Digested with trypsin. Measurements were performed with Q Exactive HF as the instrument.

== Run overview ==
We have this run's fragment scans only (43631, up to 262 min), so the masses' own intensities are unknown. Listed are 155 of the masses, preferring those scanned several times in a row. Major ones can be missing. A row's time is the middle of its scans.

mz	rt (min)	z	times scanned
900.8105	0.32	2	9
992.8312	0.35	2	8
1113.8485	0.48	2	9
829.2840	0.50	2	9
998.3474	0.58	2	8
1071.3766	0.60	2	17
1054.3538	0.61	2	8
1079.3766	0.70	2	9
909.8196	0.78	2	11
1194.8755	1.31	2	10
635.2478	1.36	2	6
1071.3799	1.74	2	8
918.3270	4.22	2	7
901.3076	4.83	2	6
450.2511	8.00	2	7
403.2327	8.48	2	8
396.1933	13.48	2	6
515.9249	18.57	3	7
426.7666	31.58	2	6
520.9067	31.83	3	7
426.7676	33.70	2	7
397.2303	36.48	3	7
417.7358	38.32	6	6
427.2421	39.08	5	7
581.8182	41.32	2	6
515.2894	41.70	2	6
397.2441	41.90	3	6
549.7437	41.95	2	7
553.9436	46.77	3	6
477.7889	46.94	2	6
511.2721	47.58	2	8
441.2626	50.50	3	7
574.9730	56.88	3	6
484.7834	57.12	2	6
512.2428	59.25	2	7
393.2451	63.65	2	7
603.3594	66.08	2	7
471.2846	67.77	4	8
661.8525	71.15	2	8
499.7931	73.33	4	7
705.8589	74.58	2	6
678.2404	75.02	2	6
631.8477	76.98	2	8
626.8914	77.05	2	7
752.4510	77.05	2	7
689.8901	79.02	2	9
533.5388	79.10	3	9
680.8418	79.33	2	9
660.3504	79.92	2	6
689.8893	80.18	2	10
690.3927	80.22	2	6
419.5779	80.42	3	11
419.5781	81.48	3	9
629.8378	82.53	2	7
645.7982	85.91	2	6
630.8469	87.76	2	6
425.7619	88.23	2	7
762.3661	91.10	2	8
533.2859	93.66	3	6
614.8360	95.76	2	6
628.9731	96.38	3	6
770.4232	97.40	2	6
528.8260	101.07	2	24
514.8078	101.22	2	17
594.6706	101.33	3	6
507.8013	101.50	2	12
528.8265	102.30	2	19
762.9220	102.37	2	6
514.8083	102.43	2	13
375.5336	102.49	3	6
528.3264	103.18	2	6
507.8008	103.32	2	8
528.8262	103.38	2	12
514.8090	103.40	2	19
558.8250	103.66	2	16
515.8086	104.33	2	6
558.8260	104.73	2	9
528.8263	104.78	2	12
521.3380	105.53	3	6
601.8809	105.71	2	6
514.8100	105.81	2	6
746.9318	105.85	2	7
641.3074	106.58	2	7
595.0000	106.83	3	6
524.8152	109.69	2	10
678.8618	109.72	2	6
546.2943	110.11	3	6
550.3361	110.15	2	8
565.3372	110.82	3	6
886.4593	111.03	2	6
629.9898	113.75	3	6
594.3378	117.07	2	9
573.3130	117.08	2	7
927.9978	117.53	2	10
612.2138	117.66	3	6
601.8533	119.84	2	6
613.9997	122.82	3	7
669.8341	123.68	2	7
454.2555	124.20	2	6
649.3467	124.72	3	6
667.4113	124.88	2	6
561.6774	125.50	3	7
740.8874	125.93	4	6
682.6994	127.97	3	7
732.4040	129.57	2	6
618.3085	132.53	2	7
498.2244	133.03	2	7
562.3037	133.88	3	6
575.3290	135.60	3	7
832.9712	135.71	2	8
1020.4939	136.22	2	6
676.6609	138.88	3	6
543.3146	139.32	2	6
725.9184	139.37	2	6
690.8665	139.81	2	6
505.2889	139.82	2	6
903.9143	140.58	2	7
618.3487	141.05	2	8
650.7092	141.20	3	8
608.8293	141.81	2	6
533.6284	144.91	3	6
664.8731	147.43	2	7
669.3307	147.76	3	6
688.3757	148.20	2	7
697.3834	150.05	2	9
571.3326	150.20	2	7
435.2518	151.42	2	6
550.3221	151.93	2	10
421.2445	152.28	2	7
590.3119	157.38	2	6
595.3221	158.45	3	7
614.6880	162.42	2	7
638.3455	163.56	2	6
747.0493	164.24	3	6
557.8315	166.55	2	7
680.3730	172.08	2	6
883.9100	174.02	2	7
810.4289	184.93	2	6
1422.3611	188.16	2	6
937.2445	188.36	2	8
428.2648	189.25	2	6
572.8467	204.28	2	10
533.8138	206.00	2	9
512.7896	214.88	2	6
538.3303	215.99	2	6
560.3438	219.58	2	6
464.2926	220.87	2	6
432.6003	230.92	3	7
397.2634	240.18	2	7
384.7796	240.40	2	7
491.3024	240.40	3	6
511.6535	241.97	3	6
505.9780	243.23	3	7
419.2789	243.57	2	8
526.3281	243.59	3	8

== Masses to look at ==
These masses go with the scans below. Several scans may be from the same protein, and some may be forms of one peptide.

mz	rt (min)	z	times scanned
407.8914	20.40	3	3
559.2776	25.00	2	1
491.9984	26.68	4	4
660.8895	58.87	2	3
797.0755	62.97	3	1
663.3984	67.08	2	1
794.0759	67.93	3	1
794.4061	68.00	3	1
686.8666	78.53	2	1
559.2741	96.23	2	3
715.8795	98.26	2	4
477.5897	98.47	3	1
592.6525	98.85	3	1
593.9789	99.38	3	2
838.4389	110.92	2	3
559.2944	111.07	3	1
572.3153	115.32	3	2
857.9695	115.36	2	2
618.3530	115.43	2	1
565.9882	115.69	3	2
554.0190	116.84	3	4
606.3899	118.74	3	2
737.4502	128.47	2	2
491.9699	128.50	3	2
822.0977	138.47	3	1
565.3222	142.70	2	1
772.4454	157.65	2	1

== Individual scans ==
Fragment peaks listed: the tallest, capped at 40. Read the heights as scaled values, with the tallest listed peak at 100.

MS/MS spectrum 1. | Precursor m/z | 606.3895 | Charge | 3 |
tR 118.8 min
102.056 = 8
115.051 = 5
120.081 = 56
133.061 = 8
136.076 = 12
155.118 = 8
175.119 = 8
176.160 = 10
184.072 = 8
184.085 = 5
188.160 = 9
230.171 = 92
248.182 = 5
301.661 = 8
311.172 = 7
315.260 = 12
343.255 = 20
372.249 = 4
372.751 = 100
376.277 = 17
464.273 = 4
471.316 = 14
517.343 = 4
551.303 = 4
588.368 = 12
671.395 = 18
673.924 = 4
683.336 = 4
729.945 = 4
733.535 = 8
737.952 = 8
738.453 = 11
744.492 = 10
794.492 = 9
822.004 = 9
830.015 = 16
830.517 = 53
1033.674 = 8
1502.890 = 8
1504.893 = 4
Assignment: (tmt)-LQAEISNVK(tmt)K(tmt)
Assignment confidence: almost certain
Fragment ions: 102.056 immonium E, 230.171 whole tag, 315.260 a1, 343.255 b1, 376.277 y1, 471.316 b2, 517.343 y5²⁺, 671.395 b4, 673.924 y8²⁺, 733.535 y2, 737.952 y9²⁺, 738.453 y9²⁺ 13C, 1033.674 y5

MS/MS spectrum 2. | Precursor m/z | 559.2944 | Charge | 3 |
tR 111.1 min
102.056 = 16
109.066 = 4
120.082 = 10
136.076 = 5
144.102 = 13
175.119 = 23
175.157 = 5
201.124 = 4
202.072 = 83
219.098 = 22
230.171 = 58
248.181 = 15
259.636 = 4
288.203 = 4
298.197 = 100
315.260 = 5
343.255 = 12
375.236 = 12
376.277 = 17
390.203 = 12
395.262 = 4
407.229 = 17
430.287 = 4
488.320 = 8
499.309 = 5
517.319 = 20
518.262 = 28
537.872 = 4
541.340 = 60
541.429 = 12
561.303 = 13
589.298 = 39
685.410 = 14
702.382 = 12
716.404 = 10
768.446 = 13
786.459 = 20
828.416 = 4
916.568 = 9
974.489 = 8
Assignment: (tmt)-C(cam)QALEENNLSLR
Assignment confidence: almost certain
Fragment ions: 102.056 immonium E, 175.119 y1, 230.171 whole tag, 288.203 y2, 375.236 y3, 390.203 b1, 488.320 y4, 518.262 b2, 561.303 a3, 589.298 b3, 702.382 b4, 716.404 y6, 828.416 y7-NH3, 974.489 y8

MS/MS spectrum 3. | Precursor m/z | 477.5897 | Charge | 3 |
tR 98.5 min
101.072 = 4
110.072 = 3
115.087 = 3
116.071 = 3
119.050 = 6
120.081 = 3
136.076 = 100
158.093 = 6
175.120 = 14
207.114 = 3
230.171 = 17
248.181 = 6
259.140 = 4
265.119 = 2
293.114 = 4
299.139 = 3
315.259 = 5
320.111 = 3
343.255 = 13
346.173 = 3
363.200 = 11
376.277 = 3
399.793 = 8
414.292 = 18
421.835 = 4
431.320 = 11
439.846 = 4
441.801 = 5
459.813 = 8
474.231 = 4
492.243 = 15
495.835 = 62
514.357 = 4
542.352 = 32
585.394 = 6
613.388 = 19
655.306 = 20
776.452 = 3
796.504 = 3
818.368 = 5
Assignment: (tmt)-LAQAYYESTR
Assignment confidence: almost certain
Fragment ions: 101.072 immonium Q, 136.076 immonium Y, 158.093 y1-NH3, 175.120 y1, 230.171 whole tag, 259.140 y2-NH3, 265.119 internal-YE-CO, 293.114 internal-YE, 315.259 a1, 343.255 b1, 346.173 y3-NH3, 363.200 y3, 414.292 b2, 474.231 y4-H2O, 492.243 y4, 514.357 a3, 542.352 b3, 585.394 a4, 613.388 b4, 655.306 y5, 776.452 b5, 818.368 y6

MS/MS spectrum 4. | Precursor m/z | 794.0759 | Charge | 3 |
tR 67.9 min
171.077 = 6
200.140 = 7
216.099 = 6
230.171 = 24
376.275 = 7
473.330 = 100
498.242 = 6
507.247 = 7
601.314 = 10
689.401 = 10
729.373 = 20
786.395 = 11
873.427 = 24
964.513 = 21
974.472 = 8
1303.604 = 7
Assignment: (tmt)-GQGEQGSTGGTNISSTSEPK(tmt)
Assignment confidence: almost certain
Fragment ions: 216.099 internal-TN, 230.171 whole tag, 376.275 y1, 473.330 y2, 601.314 b4, 689.401 y4, 729.373 b5, 786.395 b6, 873.427 b7, 964.513 y7, 974.472 b8, 1303.604 b12

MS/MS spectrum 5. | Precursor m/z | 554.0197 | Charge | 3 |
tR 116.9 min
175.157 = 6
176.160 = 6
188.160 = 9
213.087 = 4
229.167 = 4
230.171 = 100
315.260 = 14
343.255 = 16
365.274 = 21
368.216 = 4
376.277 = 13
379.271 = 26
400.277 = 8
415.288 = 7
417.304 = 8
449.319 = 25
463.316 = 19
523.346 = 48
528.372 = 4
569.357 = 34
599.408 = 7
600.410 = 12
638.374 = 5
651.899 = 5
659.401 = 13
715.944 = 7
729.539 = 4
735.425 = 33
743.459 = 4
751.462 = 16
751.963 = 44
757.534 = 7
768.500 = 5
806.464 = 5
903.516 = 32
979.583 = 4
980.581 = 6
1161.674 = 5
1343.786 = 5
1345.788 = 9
Assignment: (tmt)-IGK(tmt)PAPDFK(tmt)
Assignment confidence: almost certain
Fragment ions: 213.087 internal-PD, 230.171 whole tag, 315.260 a1, 343.255 b1, 368.216 y4²⁺, 376.277 y1, 379.271 b3²⁺, 400.277 b2, 415.288 internal-GK(tmt), 463.316 b5²⁺, 523.346 y2, 569.357 b7²⁺, 638.374 y3, 659.401 y8²⁺, 729.539 a3, 735.425 y4, 757.534 b3, 806.464 y5, 903.516 y6

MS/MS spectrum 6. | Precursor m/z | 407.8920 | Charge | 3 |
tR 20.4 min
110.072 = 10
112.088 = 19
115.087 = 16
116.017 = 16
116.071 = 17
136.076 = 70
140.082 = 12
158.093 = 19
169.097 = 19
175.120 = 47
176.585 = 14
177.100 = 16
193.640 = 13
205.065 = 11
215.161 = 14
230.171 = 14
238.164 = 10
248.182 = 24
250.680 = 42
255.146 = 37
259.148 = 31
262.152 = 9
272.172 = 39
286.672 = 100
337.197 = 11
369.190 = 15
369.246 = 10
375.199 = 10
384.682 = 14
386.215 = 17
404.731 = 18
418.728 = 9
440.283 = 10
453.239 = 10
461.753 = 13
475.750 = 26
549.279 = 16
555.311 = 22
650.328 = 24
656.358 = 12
Assignment: (tmt)-GRESSGFPR
Assignment confidence: less likely
Fragment ions: 112.088 immonium R-NH3, 158.093 y1-NH3, 175.120 y1, 230.171 whole tag, 255.146 y2-NH3, 272.172 y2, 286.672 b3²⁺, 475.750 b7²⁺, 555.311 b3-NH3, 650.328 y6

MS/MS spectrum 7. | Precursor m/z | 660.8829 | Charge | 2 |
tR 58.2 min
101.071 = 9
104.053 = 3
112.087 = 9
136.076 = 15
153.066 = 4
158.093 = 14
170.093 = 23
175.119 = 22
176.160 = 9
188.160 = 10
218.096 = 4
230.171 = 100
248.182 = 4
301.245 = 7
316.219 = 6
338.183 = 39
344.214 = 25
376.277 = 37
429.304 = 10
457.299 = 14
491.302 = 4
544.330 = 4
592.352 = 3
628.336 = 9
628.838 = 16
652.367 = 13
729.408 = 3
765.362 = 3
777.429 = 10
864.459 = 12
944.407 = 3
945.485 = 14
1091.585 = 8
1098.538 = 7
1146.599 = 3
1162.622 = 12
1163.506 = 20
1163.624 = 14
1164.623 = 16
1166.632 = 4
Assignment: (tmt)-NLSGQTDK(tmt)
Assignment confidence: almost certain
Fragment ions: 101.071 immonium Q, 230.171 whole tag, 316.219 a1, 344.214 b1, 376.277 y1, 429.304 a2, 457.299 b2, 491.302 y2, 544.330 b3, 592.352 y3, 652.367 p-NH3²⁺, 729.408 b5, 777.429 y5, 864.459 y6, 945.485 b7

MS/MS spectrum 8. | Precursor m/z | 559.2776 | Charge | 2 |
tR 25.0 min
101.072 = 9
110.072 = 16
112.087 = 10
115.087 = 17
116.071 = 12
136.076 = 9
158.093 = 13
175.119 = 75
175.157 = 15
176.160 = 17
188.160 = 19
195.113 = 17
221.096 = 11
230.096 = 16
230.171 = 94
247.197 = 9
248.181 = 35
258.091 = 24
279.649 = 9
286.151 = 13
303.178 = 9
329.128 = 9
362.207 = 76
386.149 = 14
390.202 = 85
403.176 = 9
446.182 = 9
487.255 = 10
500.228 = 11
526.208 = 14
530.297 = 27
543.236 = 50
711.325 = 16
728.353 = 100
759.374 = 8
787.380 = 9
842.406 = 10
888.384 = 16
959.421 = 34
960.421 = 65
Assignment: (tmt)-C(cam)PAPC(cam)QR
Assignment confidence: highly likely
Fragment ions: 101.072 immonium Q, 112.087 immonium R-NH3, 158.093 y1-NH3, 175.119 y1, 230.096 internal-PC(cam)-CO, 230.171 whole tag, 258.091 internal-PC(cam), 286.151 y2-NH3, 303.178 y2, 329.128 internal-APC(cam), 362.207 a1, 386.149 internal-PC(cam)Q, 390.202 b1, 446.182 y3-NH3, 487.255 b2, 530.297 a3, 543.236 y4-NH3, 711.325 y6-NH3, 728.353 y6

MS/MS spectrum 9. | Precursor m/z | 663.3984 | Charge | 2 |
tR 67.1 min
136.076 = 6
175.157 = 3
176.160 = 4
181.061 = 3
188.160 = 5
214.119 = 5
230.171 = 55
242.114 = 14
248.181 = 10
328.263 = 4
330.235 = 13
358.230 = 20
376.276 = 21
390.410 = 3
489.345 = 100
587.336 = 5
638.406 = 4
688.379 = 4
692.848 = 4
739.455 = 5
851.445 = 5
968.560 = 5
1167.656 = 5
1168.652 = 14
Assignment: (tmt)-QTQTYVK(tmt)
Assignment confidence: almost certain
Fragment ions: 136.076 immonium Y, 230.171 whole tag, 330.235 a1, 358.230 b1, 376.276 y1, 587.336 b3, 638.406 y3, 688.379 b4, 739.455 y4, 851.445 b5, 968.560 y6

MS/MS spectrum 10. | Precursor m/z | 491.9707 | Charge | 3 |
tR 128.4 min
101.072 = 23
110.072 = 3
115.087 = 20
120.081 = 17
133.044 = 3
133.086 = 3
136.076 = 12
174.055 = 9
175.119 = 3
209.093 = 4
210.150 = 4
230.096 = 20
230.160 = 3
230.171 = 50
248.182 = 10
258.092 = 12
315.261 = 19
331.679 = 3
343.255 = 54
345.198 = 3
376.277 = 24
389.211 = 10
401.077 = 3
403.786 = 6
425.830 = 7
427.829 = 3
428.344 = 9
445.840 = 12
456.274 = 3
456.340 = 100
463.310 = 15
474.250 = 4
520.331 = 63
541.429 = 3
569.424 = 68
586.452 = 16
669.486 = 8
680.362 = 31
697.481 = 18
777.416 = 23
Assignment: (tmt)-IILQPC(cam)GSK(tmt)
Assignment confidence: almost certain
Fragment ions: 101.072 immonium Q, 133.044 immonium C(cam), 230.096 internal-PC(cam)-CO, 230.171 whole tag, 258.092 internal-PC(cam), 315.261 a1, 331.679 y4-H2O²⁺, 343.255 b1, 376.277 y1, 389.211 y5²⁺, 428.344 a2, 456.340 b2, 463.310 y2, 520.331 y3, 541.429 a3, 569.424 b3, 669.486 a4, 680.362 y4, 697.481 b4, 777.416 y5

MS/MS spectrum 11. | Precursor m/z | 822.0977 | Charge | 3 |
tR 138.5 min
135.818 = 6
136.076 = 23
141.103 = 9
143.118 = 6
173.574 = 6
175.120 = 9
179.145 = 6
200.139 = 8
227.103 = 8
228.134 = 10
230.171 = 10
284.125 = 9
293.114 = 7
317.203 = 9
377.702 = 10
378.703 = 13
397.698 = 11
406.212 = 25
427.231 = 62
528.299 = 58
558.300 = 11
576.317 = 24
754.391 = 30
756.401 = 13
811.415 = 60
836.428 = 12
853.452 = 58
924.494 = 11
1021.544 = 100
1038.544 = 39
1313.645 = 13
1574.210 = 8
Assignment: (tmt)-SPNPEGINIYEPAPPTGPTQR
Assignment confidence: almost certain
Fragment ions: 136.076 immonium Y, 175.120 y1, 200.139 internal-IN-CO, 227.103 internal-PE, 228.134 internal-IN, 230.171 whole tag, 284.125 internal-PEG, 293.114 internal-YE, 317.203 b1, 378.703 y7²⁺, 427.231 y8²⁺, 528.299 b3, 558.300 y5, 754.391 b5, 756.401 y7, 811.415 b6, 836.428 y8-NH3, 853.452 y8, 924.494 b7, 1021.544 y10, 1038.544 b8, 1313.645 y12

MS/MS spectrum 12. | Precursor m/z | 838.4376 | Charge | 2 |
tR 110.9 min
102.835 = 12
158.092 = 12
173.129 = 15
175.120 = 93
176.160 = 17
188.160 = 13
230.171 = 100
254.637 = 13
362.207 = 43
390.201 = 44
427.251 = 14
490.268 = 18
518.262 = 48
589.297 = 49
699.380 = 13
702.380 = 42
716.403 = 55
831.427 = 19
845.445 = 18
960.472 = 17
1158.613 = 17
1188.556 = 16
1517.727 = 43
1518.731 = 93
The same neutral mass as scan 2, at another charge and at about the same time. The peaks in common include scan 2's b1, b2, b3, b4, y1 and y6.
Assignment: (tmt)-C(cam)QALEENNLSLR
Assignment confidence: almost certain
Fragment ions: 158.092 y1-NH3, 175.120 y1, 230.171 whole tag, 362.207 a1, 390.201 b1, 490.268 a2, 518.262 b2, 589.297 b3, 699.380 y6-NH3, 702.380 b4, 716.403 y6, 831.427 b5, 845.445 y7, 960.472 b6, 1158.613 y10, 1188.556 b8

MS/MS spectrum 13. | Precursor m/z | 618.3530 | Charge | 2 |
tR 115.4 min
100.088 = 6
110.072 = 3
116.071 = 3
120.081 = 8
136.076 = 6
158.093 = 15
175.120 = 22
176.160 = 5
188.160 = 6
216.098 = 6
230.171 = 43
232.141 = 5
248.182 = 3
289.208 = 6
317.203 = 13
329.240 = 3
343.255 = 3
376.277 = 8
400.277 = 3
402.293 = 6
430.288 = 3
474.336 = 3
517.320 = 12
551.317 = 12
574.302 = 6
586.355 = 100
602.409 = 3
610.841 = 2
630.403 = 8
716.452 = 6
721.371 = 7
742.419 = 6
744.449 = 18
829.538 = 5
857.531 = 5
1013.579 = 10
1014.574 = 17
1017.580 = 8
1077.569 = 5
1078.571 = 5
Assignment: (tmt)-SISINLM(ox)GR
Assignment confidence: almost certain
Fragment ions: 158.093 y1-NH3, 175.120 y1, 230.171 whole tag, 232.141 y2, 289.208 a1, 317.203 b1, 402.293 a2, 430.288 b2, 517.320 b3, 586.355 p-CH4SO²⁺, 602.409 a4, 630.403 b4, 716.452 a5, 742.419 y7-CH4SO, 744.449 b5, 829.538 a6, 857.531 b6

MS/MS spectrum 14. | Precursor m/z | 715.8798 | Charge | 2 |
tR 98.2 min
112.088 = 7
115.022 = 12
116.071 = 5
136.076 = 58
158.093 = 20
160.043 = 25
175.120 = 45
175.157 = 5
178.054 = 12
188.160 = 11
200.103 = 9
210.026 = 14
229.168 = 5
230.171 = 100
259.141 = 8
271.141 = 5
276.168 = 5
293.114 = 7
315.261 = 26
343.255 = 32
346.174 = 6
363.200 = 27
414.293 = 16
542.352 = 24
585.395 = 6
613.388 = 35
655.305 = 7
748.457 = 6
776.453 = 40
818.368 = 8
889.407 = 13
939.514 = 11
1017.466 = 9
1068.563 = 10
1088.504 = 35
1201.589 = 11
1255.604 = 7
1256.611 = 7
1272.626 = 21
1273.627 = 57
The same neutral mass as scan 3, at another charge and at about the same time. Shared peaks include scan 3's b2, b3, b4, b5, y1, y3, y5 and y6.
Assignment: (tmt)-LAQAYYESTR
Assignment confidence: almost certain
Fragment ions: 112.088 immonium R-NH3, 136.076 immonium Y, 158.093 y1-NH3, 175.120 y1, 200.103 internal-AQ, 230.171 whole tag, 259.141 y2-NH3, 271.141 internal-AQA, 276.168 y2, 293.114 internal-YE, 315.261 a1, 343.255 b1, 346.174 y3-NH3, 363.200 y3, 414.293 b2, 542.352 b3, 585.395 a4, 613.388 b4, 655.305 y5, 748.457 a5, 776.453 b5, 818.368 y6, 889.407 y7, 939.514 b6, 1017.466 y8, 1068.563 b7, 1088.504 y9

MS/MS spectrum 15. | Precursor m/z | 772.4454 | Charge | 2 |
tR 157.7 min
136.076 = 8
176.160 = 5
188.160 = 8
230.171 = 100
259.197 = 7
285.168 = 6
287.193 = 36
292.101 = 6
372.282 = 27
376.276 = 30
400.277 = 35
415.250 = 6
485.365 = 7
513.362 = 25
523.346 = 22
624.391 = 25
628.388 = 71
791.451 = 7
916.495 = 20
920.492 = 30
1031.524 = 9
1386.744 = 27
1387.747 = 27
Assignment: (tmt)-GLIDYETFK(tmt)
Assignment confidence: almost certain
Fragment ions: 136.076 immonium Y, 230.171 whole tag, 259.197 a1, 287.193 b1, 372.282 a2, 376.276 y1, 400.277 b2, 485.365 a3, 513.362 b3, 523.346 y2, 624.391 y3, 628.388 b4, 791.451 b5, 916.495 y5, 920.492 b6, 1031.524 y6

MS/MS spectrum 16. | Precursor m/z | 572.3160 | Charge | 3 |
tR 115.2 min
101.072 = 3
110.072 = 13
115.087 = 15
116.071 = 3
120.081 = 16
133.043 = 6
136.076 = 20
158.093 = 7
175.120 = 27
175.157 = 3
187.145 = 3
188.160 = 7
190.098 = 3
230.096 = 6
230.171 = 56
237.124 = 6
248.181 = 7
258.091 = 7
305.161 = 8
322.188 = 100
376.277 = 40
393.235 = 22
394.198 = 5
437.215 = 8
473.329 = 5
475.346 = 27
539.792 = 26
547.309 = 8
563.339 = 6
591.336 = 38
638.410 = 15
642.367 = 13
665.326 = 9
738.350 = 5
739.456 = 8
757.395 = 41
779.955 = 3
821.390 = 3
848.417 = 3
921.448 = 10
Assignment: (tmt)-YPTPC(cam)QTYVK(tmt)
Assignment confidence: almost certain
Fragment ions: 101.072 immonium Q, 133.043 immonium C(cam), 136.076 immonium Y, 230.171 whole tag, 376.277 y1, 393.235 b1, 475.346 y2, 563.339 a3, 591.336 b3, 638.410 y3, 739.456 y4, 848.417 b5

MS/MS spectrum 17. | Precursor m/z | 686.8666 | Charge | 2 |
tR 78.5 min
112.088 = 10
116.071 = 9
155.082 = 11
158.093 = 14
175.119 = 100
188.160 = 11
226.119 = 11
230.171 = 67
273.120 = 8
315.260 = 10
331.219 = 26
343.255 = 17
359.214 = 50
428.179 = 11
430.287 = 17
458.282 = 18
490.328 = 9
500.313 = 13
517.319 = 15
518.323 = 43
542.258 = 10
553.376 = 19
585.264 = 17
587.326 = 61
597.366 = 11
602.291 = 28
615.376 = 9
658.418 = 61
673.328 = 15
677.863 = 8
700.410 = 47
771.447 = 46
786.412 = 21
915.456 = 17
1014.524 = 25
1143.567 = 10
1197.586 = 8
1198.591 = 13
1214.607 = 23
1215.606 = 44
Assignment: (tmt)-EVELAPGASDR
Assignment confidence: almost certain
Fragment ions: 112.088 immonium R-NH3, 155.082 internal-PG, 158.093 y1-NH3, 175.119 y1, 226.119 internal-APG, 230.171 whole tag, 273.120 y2-NH3, 331.219 a1, 359.214 b1, 428.179 internal-PGASD, 430.287 a2, 458.282 b2, 585.264 y6-NH3, 587.326 b3, 602.291 y6, 673.328 y7, 677.863 p-H2O²⁺, 700.410 b4, 771.447 b5, 786.412 y8, 915.456 y9, 1014.524 y10

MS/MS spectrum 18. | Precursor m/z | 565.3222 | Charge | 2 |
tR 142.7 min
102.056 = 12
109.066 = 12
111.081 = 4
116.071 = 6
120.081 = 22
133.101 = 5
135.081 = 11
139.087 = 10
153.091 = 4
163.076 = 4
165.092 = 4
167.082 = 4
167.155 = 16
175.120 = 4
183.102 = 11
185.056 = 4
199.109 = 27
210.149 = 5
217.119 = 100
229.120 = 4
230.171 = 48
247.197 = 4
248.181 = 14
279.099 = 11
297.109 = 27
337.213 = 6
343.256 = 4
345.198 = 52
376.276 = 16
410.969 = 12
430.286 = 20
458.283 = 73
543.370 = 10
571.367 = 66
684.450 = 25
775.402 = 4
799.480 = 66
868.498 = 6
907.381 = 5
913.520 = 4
Assignment: (tmt)-DIILDNPT
Assignment confidence: almost certain
Fragment ions: 102.056 y1-H2O, 199.109 y2-H2O, 217.119 y2, 229.120 internal-LD, 230.171 whole tag, 345.198 b1, 430.286 a2, 458.283 b2, 543.370 a3, 571.367 b3, 684.450 b4, 799.480 b5, 913.520 b6

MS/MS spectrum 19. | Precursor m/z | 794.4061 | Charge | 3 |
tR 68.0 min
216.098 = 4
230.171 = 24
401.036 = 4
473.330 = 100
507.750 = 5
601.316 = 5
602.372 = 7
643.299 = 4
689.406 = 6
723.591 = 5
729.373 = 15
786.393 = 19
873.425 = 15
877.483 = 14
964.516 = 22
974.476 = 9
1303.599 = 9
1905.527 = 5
Assignment: (tmt)-GQGEQGSTGGTNISSTSEPK(tmt) at M+1
Assignment confidence: highly likely
Fragment ions: 216.098 internal-TN, 230.171 whole tag, 473.330 y2, 601.316 b4, 602.372 y3, 689.406 y4, 729.373 b5, 786.393 b6, 873.425 b7, 877.483 y6, 964.516 y7, 974.476 b8, 1303.599 b12

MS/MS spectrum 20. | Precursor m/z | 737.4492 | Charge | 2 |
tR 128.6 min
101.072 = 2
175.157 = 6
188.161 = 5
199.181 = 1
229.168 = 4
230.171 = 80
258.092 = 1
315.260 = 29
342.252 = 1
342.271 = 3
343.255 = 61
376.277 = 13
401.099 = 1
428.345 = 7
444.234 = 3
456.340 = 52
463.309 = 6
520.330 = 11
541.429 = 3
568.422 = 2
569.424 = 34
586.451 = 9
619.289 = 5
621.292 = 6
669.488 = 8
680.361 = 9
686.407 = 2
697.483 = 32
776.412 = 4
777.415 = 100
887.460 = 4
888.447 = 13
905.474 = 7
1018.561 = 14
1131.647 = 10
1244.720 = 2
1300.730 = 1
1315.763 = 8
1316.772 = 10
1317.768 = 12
The same neutral mass as scan 10, at another charge and at about the same time. Recurring here: that scan's b2, b3, b4, y1, y2, y3, y4 and y5.
Assignment: (tmt)-IILQPC(cam)GSK(tmt)
Assignment confidence: almost certain
Fragment ions: 101.072 immonium Q, 230.171 whole tag, 258.092 internal-PC(cam), 315.260 a1, 343.255 b1, 376.277 y1, 428.345 a2, 444.234 y6-H2O²⁺, 456.340 b2, 463.309 y2, 520.330 y3, 541.429 a3, 569.424 b3, 669.488 a4, 680.361 y4, 697.483 b4, 777.415 y5, 887.460 y6-H2O, 888.447 y6-NH3, 905.474 y6, 1018.561 y7, 1131.647 y8

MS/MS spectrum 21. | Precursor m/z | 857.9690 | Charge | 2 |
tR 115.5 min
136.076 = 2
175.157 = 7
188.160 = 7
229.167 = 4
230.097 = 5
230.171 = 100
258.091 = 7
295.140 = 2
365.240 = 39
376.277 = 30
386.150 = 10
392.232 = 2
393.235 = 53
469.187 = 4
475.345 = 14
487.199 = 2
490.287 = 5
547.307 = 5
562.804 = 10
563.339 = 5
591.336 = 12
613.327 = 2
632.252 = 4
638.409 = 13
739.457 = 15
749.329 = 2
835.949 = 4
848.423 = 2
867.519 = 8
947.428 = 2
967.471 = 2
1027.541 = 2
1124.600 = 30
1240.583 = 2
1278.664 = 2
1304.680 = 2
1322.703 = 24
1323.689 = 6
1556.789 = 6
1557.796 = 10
Same neutral mass as scan 16, at another charge and at about the same time. Recurring here: scan 16's b1, b3, b5, y1, y2, y3 and y4.
Assignment: (tmt)-YPTPC(cam)QTYVK(tmt)
Assignment confidence: almost certain
Fragment ions: 136.076 immonium Y, 230.097 internal-PC(cam)-CO, 230.171 whole tag, 258.091 internal-PC(cam), 365.240 a1, 376.277 y1, 386.150 internal-PC(cam)Q, 393.235 b1, 475.345 y2, 487.199 internal-TPC(cam)Q, 490.287 b2, 562.804 y7²⁺, 563.339 a3, 591.336 b3, 613.327 y8²⁺, 638.409 y3, 739.457 y4, 749.329 internal-PC(cam)QTYV, 848.423 b5, 867.519 y5, 1027.541 y6, 1124.600 y7, 1240.583 b8, 1304.680 y9-H2O, 1322.703 y9

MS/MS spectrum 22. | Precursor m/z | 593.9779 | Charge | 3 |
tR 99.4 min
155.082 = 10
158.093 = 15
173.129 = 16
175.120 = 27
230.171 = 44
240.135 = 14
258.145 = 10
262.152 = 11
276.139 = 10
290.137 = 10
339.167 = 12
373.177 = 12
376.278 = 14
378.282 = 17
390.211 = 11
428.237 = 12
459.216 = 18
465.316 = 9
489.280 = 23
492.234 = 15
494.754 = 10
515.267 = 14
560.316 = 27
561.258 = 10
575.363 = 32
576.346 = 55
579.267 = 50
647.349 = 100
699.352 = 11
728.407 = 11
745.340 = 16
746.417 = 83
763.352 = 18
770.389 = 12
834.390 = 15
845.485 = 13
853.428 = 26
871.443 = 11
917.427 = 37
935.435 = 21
Assignment: (tmt)-M(ox)DSPSATVVSAVQSR
Assignment confidence: almost certain
Fragment ions: 158.093 y1-NH3, 175.120 y1, 230.171 whole tag, 240.135 internal-VSA-H2O, 258.145 internal-VSA, 262.152 y2, 390.211 y3, 428.237 b2-CH4SO, 489.280 y4, 492.234 b2, 515.267 b3-CH4SO, 560.316 y5, 561.258 b3-H2O, 579.267 b3, 647.349 y6, 699.352 b5-CH4SO, 728.407 y7-H2O, 745.340 b5-H2O, 746.417 y7, 763.352 b5, 770.389 b6-CH4SO, 834.390 b6, 845.485 y8, 871.443 b7-CH4SO, 917.427 b7-H2O, 935.435 b7

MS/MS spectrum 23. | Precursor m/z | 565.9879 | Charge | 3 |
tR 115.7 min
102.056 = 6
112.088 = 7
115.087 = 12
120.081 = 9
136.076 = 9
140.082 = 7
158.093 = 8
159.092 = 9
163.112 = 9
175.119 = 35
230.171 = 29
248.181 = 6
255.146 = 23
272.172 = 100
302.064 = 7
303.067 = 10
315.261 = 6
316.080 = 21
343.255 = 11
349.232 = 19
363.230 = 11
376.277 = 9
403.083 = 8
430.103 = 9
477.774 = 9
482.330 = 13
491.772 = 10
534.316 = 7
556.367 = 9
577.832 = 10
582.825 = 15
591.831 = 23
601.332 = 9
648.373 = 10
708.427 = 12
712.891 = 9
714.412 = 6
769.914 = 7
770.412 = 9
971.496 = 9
Assignment: (tmt)-LRPEPC(cam)ISLEPR
Assignment confidence: almost certain
Fragment ions: 102.056 immonium E, 112.088 immonium R-NH3, 158.093 y1-NH3, 175.119 y1, 230.171 whole tag, 255.146 y2-NH3, 272.172 y2, 315.261 a1, 343.255 b1, 363.230 b4²⁺, 482.330 b2-NH3, 491.772 b6²⁺, 582.825 b8-H2O²⁺, 591.831 b8²⁺, 601.332 y5, 648.373 b9²⁺, 708.427 b4-NH3, 712.891 b10²⁺, 714.412 y6, 971.496 y8

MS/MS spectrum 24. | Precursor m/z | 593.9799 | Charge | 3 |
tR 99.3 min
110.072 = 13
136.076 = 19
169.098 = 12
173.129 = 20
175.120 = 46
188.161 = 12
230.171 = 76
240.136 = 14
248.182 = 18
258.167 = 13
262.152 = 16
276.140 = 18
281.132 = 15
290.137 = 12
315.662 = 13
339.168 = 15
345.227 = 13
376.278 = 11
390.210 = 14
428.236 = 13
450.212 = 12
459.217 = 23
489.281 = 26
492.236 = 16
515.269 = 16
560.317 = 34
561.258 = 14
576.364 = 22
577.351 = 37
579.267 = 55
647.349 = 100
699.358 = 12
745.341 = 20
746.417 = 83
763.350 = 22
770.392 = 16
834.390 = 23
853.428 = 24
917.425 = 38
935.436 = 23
Same precursor as scan 22 and at about the same time. Shared peaks include that scan's b7, y1, y2, y3, y4, y5, y6 and y7.
Assignment: (tmt)-M(ox)DSPSATVVSAVQSR
Assignment confidence: almost certain
Fragment ions: 175.120 y1, 230.171 whole tag, 262.152 y2, 315.662 y6-NH3²⁺, 390.210 y3, 428.236 b2-CH4SO, 489.281 y4, 492.236 b2, 515.269 b3-CH4SO, 560.317 y5, 561.258 b3-H2O, 579.267 b3, 647.349 y6, 699.358 b5-CH4SO, 745.341 b5-H2O, 746.417 y7, 763.350 b5, 770.392 b6-CH4SO, 834.390 b6, 917.425 b7-H2O, 935.436 b7

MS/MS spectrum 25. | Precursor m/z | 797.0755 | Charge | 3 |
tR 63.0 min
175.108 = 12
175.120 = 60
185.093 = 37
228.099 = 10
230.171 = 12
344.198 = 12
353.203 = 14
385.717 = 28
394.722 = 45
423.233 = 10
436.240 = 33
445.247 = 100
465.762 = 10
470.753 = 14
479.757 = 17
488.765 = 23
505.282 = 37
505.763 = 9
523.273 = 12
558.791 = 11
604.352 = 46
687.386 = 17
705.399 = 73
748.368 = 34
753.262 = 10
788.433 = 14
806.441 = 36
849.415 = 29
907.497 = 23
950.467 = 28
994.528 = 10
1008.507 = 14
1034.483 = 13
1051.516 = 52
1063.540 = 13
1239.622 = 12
Assignment: (tmt)-STSVTTTSSASVTTTSNASGR(cit)R
Assignment confidence: highly likely
Fragment ions: 175.120 y1, 230.171 whole tag, 505.282 b3, 604.352 b4, 687.386 b5-H2O, 705.399 b5, 748.368 y7, 788.433 b6-H2O, 806.441 b6, 849.415 y8, 907.497 b7, 950.467 y9, 994.528 b8, 1034.483 y10-NH3, 1051.516 y10, 1063.540 b9-H2O, 1239.622 b11

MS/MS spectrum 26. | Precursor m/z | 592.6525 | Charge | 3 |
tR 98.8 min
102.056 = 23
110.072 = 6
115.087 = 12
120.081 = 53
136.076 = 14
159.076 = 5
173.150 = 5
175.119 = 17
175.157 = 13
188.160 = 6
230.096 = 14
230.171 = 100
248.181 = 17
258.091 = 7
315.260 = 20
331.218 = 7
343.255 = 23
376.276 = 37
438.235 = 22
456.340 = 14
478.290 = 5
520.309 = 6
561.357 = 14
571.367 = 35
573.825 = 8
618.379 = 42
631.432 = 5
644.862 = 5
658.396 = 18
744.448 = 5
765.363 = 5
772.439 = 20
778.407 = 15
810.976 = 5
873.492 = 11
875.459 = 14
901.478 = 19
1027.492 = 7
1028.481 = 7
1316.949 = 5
Assignment: (tmt)-ILDSNEPC(cam)GGQK(tmt)
Assignment confidence: almost certain
Fragment ions: 102.056 immonium E, 230.096 internal-PC(cam)-CO, 230.171 whole tag, 258.091 internal-PC(cam), 315.260 a1, 343.255 b1, 376.276 y1, 438.235 y6²⁺, 456.340 b2, 561.357 y3, 571.367 b3, 618.379 y4, 658.396 b4, 744.448 a5, 772.439 b5, 778.407 y5, 873.492 a6, 875.459 y6, 901.478 b6

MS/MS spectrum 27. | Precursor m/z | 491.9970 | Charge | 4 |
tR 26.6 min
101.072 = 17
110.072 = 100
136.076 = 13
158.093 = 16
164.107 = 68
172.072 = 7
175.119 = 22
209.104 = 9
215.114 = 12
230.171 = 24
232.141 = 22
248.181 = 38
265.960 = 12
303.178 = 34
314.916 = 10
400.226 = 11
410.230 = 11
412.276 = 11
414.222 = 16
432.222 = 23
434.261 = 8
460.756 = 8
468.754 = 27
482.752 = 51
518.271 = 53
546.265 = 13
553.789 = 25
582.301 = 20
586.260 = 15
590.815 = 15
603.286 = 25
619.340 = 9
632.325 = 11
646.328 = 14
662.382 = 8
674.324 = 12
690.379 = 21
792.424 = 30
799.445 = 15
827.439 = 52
Assignment: (tmt)-FGQGAHHAAGQAGNEAGR
Assignment confidence: almost certain
Fragment ions: 101.072 immonium Q, 110.072 immonium H, 158.093 y1-NH3, 172.072 internal-GN, 175.119 y1, 209.104 internal-AH, 215.114 y2-NH3, 230.171 whole tag, 232.141 y2, 303.178 y3, 414.222 b6²⁺, 432.222 y4, 434.261 b2, 482.752 b7²⁺, 518.271 b8²⁺, 546.265 y5, 553.789 b9²⁺, 582.301 b10²⁺, 586.260 y6-NH3, 603.286 y6, 619.340 b4, 646.328 b11²⁺, 662.382 a5, 674.324 y7, 690.379 b5, 799.445 a6, 827.439 b6

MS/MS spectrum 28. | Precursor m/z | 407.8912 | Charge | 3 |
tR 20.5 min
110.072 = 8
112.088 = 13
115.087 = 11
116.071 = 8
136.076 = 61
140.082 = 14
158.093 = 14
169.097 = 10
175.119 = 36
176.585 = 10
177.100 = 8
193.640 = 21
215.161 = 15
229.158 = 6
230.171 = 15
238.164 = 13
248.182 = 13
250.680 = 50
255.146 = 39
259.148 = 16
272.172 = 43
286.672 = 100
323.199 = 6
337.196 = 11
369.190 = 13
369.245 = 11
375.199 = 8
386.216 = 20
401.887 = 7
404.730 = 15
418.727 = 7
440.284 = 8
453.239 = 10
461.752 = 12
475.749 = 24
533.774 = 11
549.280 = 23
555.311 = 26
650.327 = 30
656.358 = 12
Assignment: (tmt)-GRESSGFPR
Assignment confidence: about even
Fragment ions: 112.088 immonium R-NH3, 158.093 y1-NH3, 175.119 y1, 230.171 whole tag, 255.146 y2-NH3, 272.172 y2, 286.672 b3²⁺, 401.887 p-H2O³⁺, 475.749 b7²⁺, 555.311 b3-NH3, 650.327 y6

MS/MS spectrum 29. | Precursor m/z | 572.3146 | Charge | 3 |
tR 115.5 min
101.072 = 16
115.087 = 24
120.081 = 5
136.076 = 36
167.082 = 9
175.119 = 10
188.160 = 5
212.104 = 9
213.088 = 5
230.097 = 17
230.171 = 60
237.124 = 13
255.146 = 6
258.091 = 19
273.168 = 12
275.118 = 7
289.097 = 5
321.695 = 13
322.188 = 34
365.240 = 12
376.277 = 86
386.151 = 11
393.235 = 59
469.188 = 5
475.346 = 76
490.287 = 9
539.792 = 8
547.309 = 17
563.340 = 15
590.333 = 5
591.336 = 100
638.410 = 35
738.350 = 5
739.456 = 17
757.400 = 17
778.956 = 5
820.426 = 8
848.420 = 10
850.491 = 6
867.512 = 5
The same neutral mass as scan 21, in a different charge state and at about the same time. The peaks in common include that scan's b2, b3, b5, y1, y2, y3, y4 and y5.
Assignment: (tmt)-YPTPC(cam)QTYVK(tmt)
Assignment confidence: almost certain
Fragment ions: 101.072 immonium Q, 136.076 immonium Y, 230.097 internal-PC(cam)-CO, 230.171 whole tag, 258.091 internal-PC(cam), 289.097 internal-C(cam)Q, 365.240 a1, 376.277 y1, 386.151 internal-PC(cam)Q, 393.235 b1, 475.346 y2, 490.287 b2, 563.340 a3, 591.336 b3, 638.410 y3, 739.456 y4, 820.426 a5, 848.420 b5, 850.491 y5-NH3, 867.512 y5

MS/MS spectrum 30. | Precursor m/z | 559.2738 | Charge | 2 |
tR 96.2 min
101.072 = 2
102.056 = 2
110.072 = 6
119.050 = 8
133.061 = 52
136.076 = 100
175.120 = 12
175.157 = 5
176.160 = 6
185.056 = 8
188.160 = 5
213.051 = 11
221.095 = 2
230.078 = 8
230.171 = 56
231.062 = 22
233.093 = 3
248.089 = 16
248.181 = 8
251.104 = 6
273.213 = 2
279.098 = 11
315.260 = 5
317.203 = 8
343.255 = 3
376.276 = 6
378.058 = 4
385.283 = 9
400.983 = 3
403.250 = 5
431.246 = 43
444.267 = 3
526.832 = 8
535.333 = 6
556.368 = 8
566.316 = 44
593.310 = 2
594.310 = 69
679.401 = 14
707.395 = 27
Assignment: (tmt)-SNYLYDN
Assignment confidence: almost certain
Fragment ions: 133.061 y1, 136.076 immonium Y, 230.078 y2-H2O, 230.171 whole tag, 231.062 y2-NH3, 248.089 y2, 251.104 internal-YD-CO, 279.098 internal-YD, 317.203 b1, 403.250 a2, 431.246 b2, 566.316 a3, 594.310 b3, 679.401 a4, 707.395 b4

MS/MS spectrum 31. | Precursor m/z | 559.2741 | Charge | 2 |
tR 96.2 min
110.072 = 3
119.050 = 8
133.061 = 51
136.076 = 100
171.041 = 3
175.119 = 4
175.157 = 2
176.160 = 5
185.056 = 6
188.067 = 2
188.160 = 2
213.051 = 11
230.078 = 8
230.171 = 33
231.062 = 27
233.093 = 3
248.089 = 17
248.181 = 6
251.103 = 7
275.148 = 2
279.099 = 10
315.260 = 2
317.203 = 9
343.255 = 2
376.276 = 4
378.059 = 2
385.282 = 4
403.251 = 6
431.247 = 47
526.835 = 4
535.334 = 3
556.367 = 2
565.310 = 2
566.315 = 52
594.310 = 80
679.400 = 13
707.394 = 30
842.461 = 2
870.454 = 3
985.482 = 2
The same precursor as scan 30 and at about the same time. The peaks in common include that scan's b1, b2, b3, b4, y1 and y2.
Assignment: (tmt)-SNYLYDN
Assignment confidence: almost certain
Fragment ions: 133.061 y1, 136.076 immonium Y, 230.078 y2-H2O, 230.171 whole tag, 231.062 y2-NH3, 248.089 y2, 251.103 internal-YD-CO, 279.099 internal-YD, 317.203 b1, 403.251 a2, 431.247 b2, 566.315 a3, 594.310 b3, 679.400 a4, 707.394 b4, 842.461 a5, 870.454 b5, 985.482 b6

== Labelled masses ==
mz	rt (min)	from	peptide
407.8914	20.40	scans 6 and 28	(tmt)-GRESSGFPR (only a guess)
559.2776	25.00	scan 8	(tmt)-C(cam)PAPC(cam)QR
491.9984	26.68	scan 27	(tmt)-FGQGAHHAAGQAGNEAGR
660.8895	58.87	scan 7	(tmt)-NLSGQTDK(tmt)
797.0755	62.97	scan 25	(tmt)-STSVTTTSSASVTTTSNASGR(cit)R
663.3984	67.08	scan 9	(tmt)-QTQTYVK(tmt)
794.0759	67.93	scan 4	(tmt)-GQGEQGSTGGTNISSTSEPK(tmt)
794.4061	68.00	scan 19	(tmt)-GQGEQGSTGGTNISSTSEPK(tmt) at M+1
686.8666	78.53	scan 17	(tmt)-EVELAPGASDR
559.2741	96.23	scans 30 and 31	(tmt)-SNYLYDN
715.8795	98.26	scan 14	(tmt)-LAQAYYESTR
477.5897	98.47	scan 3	(tmt)-LAQAYYESTR
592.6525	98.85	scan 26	(tmt)-ILDSNEPC(cam)GGQK(tmt)
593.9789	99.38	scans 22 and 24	(tmt)-M(ox)DSPSATVVSAVQSR
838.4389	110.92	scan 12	(tmt)-C(cam)QALEENNLSLR
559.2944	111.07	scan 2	(tmt)-C(cam)QALEENNLSLR
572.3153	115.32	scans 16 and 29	(tmt)-YPTPC(cam)QTYVK(tmt)
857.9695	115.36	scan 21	(tmt)-YPTPC(cam)QTYVK(tmt)
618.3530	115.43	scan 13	(tmt)-SISINLM(ox)GR
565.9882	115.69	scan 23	(tmt)-LRPEPC(cam)ISLEPR
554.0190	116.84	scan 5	(tmt)-IGK(tmt)PAPDFK(tmt)
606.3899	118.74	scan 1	(tmt)-LQAEISNVK(tmt)K(tmt)
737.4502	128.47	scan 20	(tmt)-IILQPC(cam)GSK(tmt)
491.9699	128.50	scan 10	(tmt)-IILQPC(cam)GSK(tmt)
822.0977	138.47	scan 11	(tmt)-SPNPEGINIYEPAPPTGPTQR
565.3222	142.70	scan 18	(tmt)-DIILDNPT
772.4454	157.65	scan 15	(tmt)-GLIDYETFK(tmt)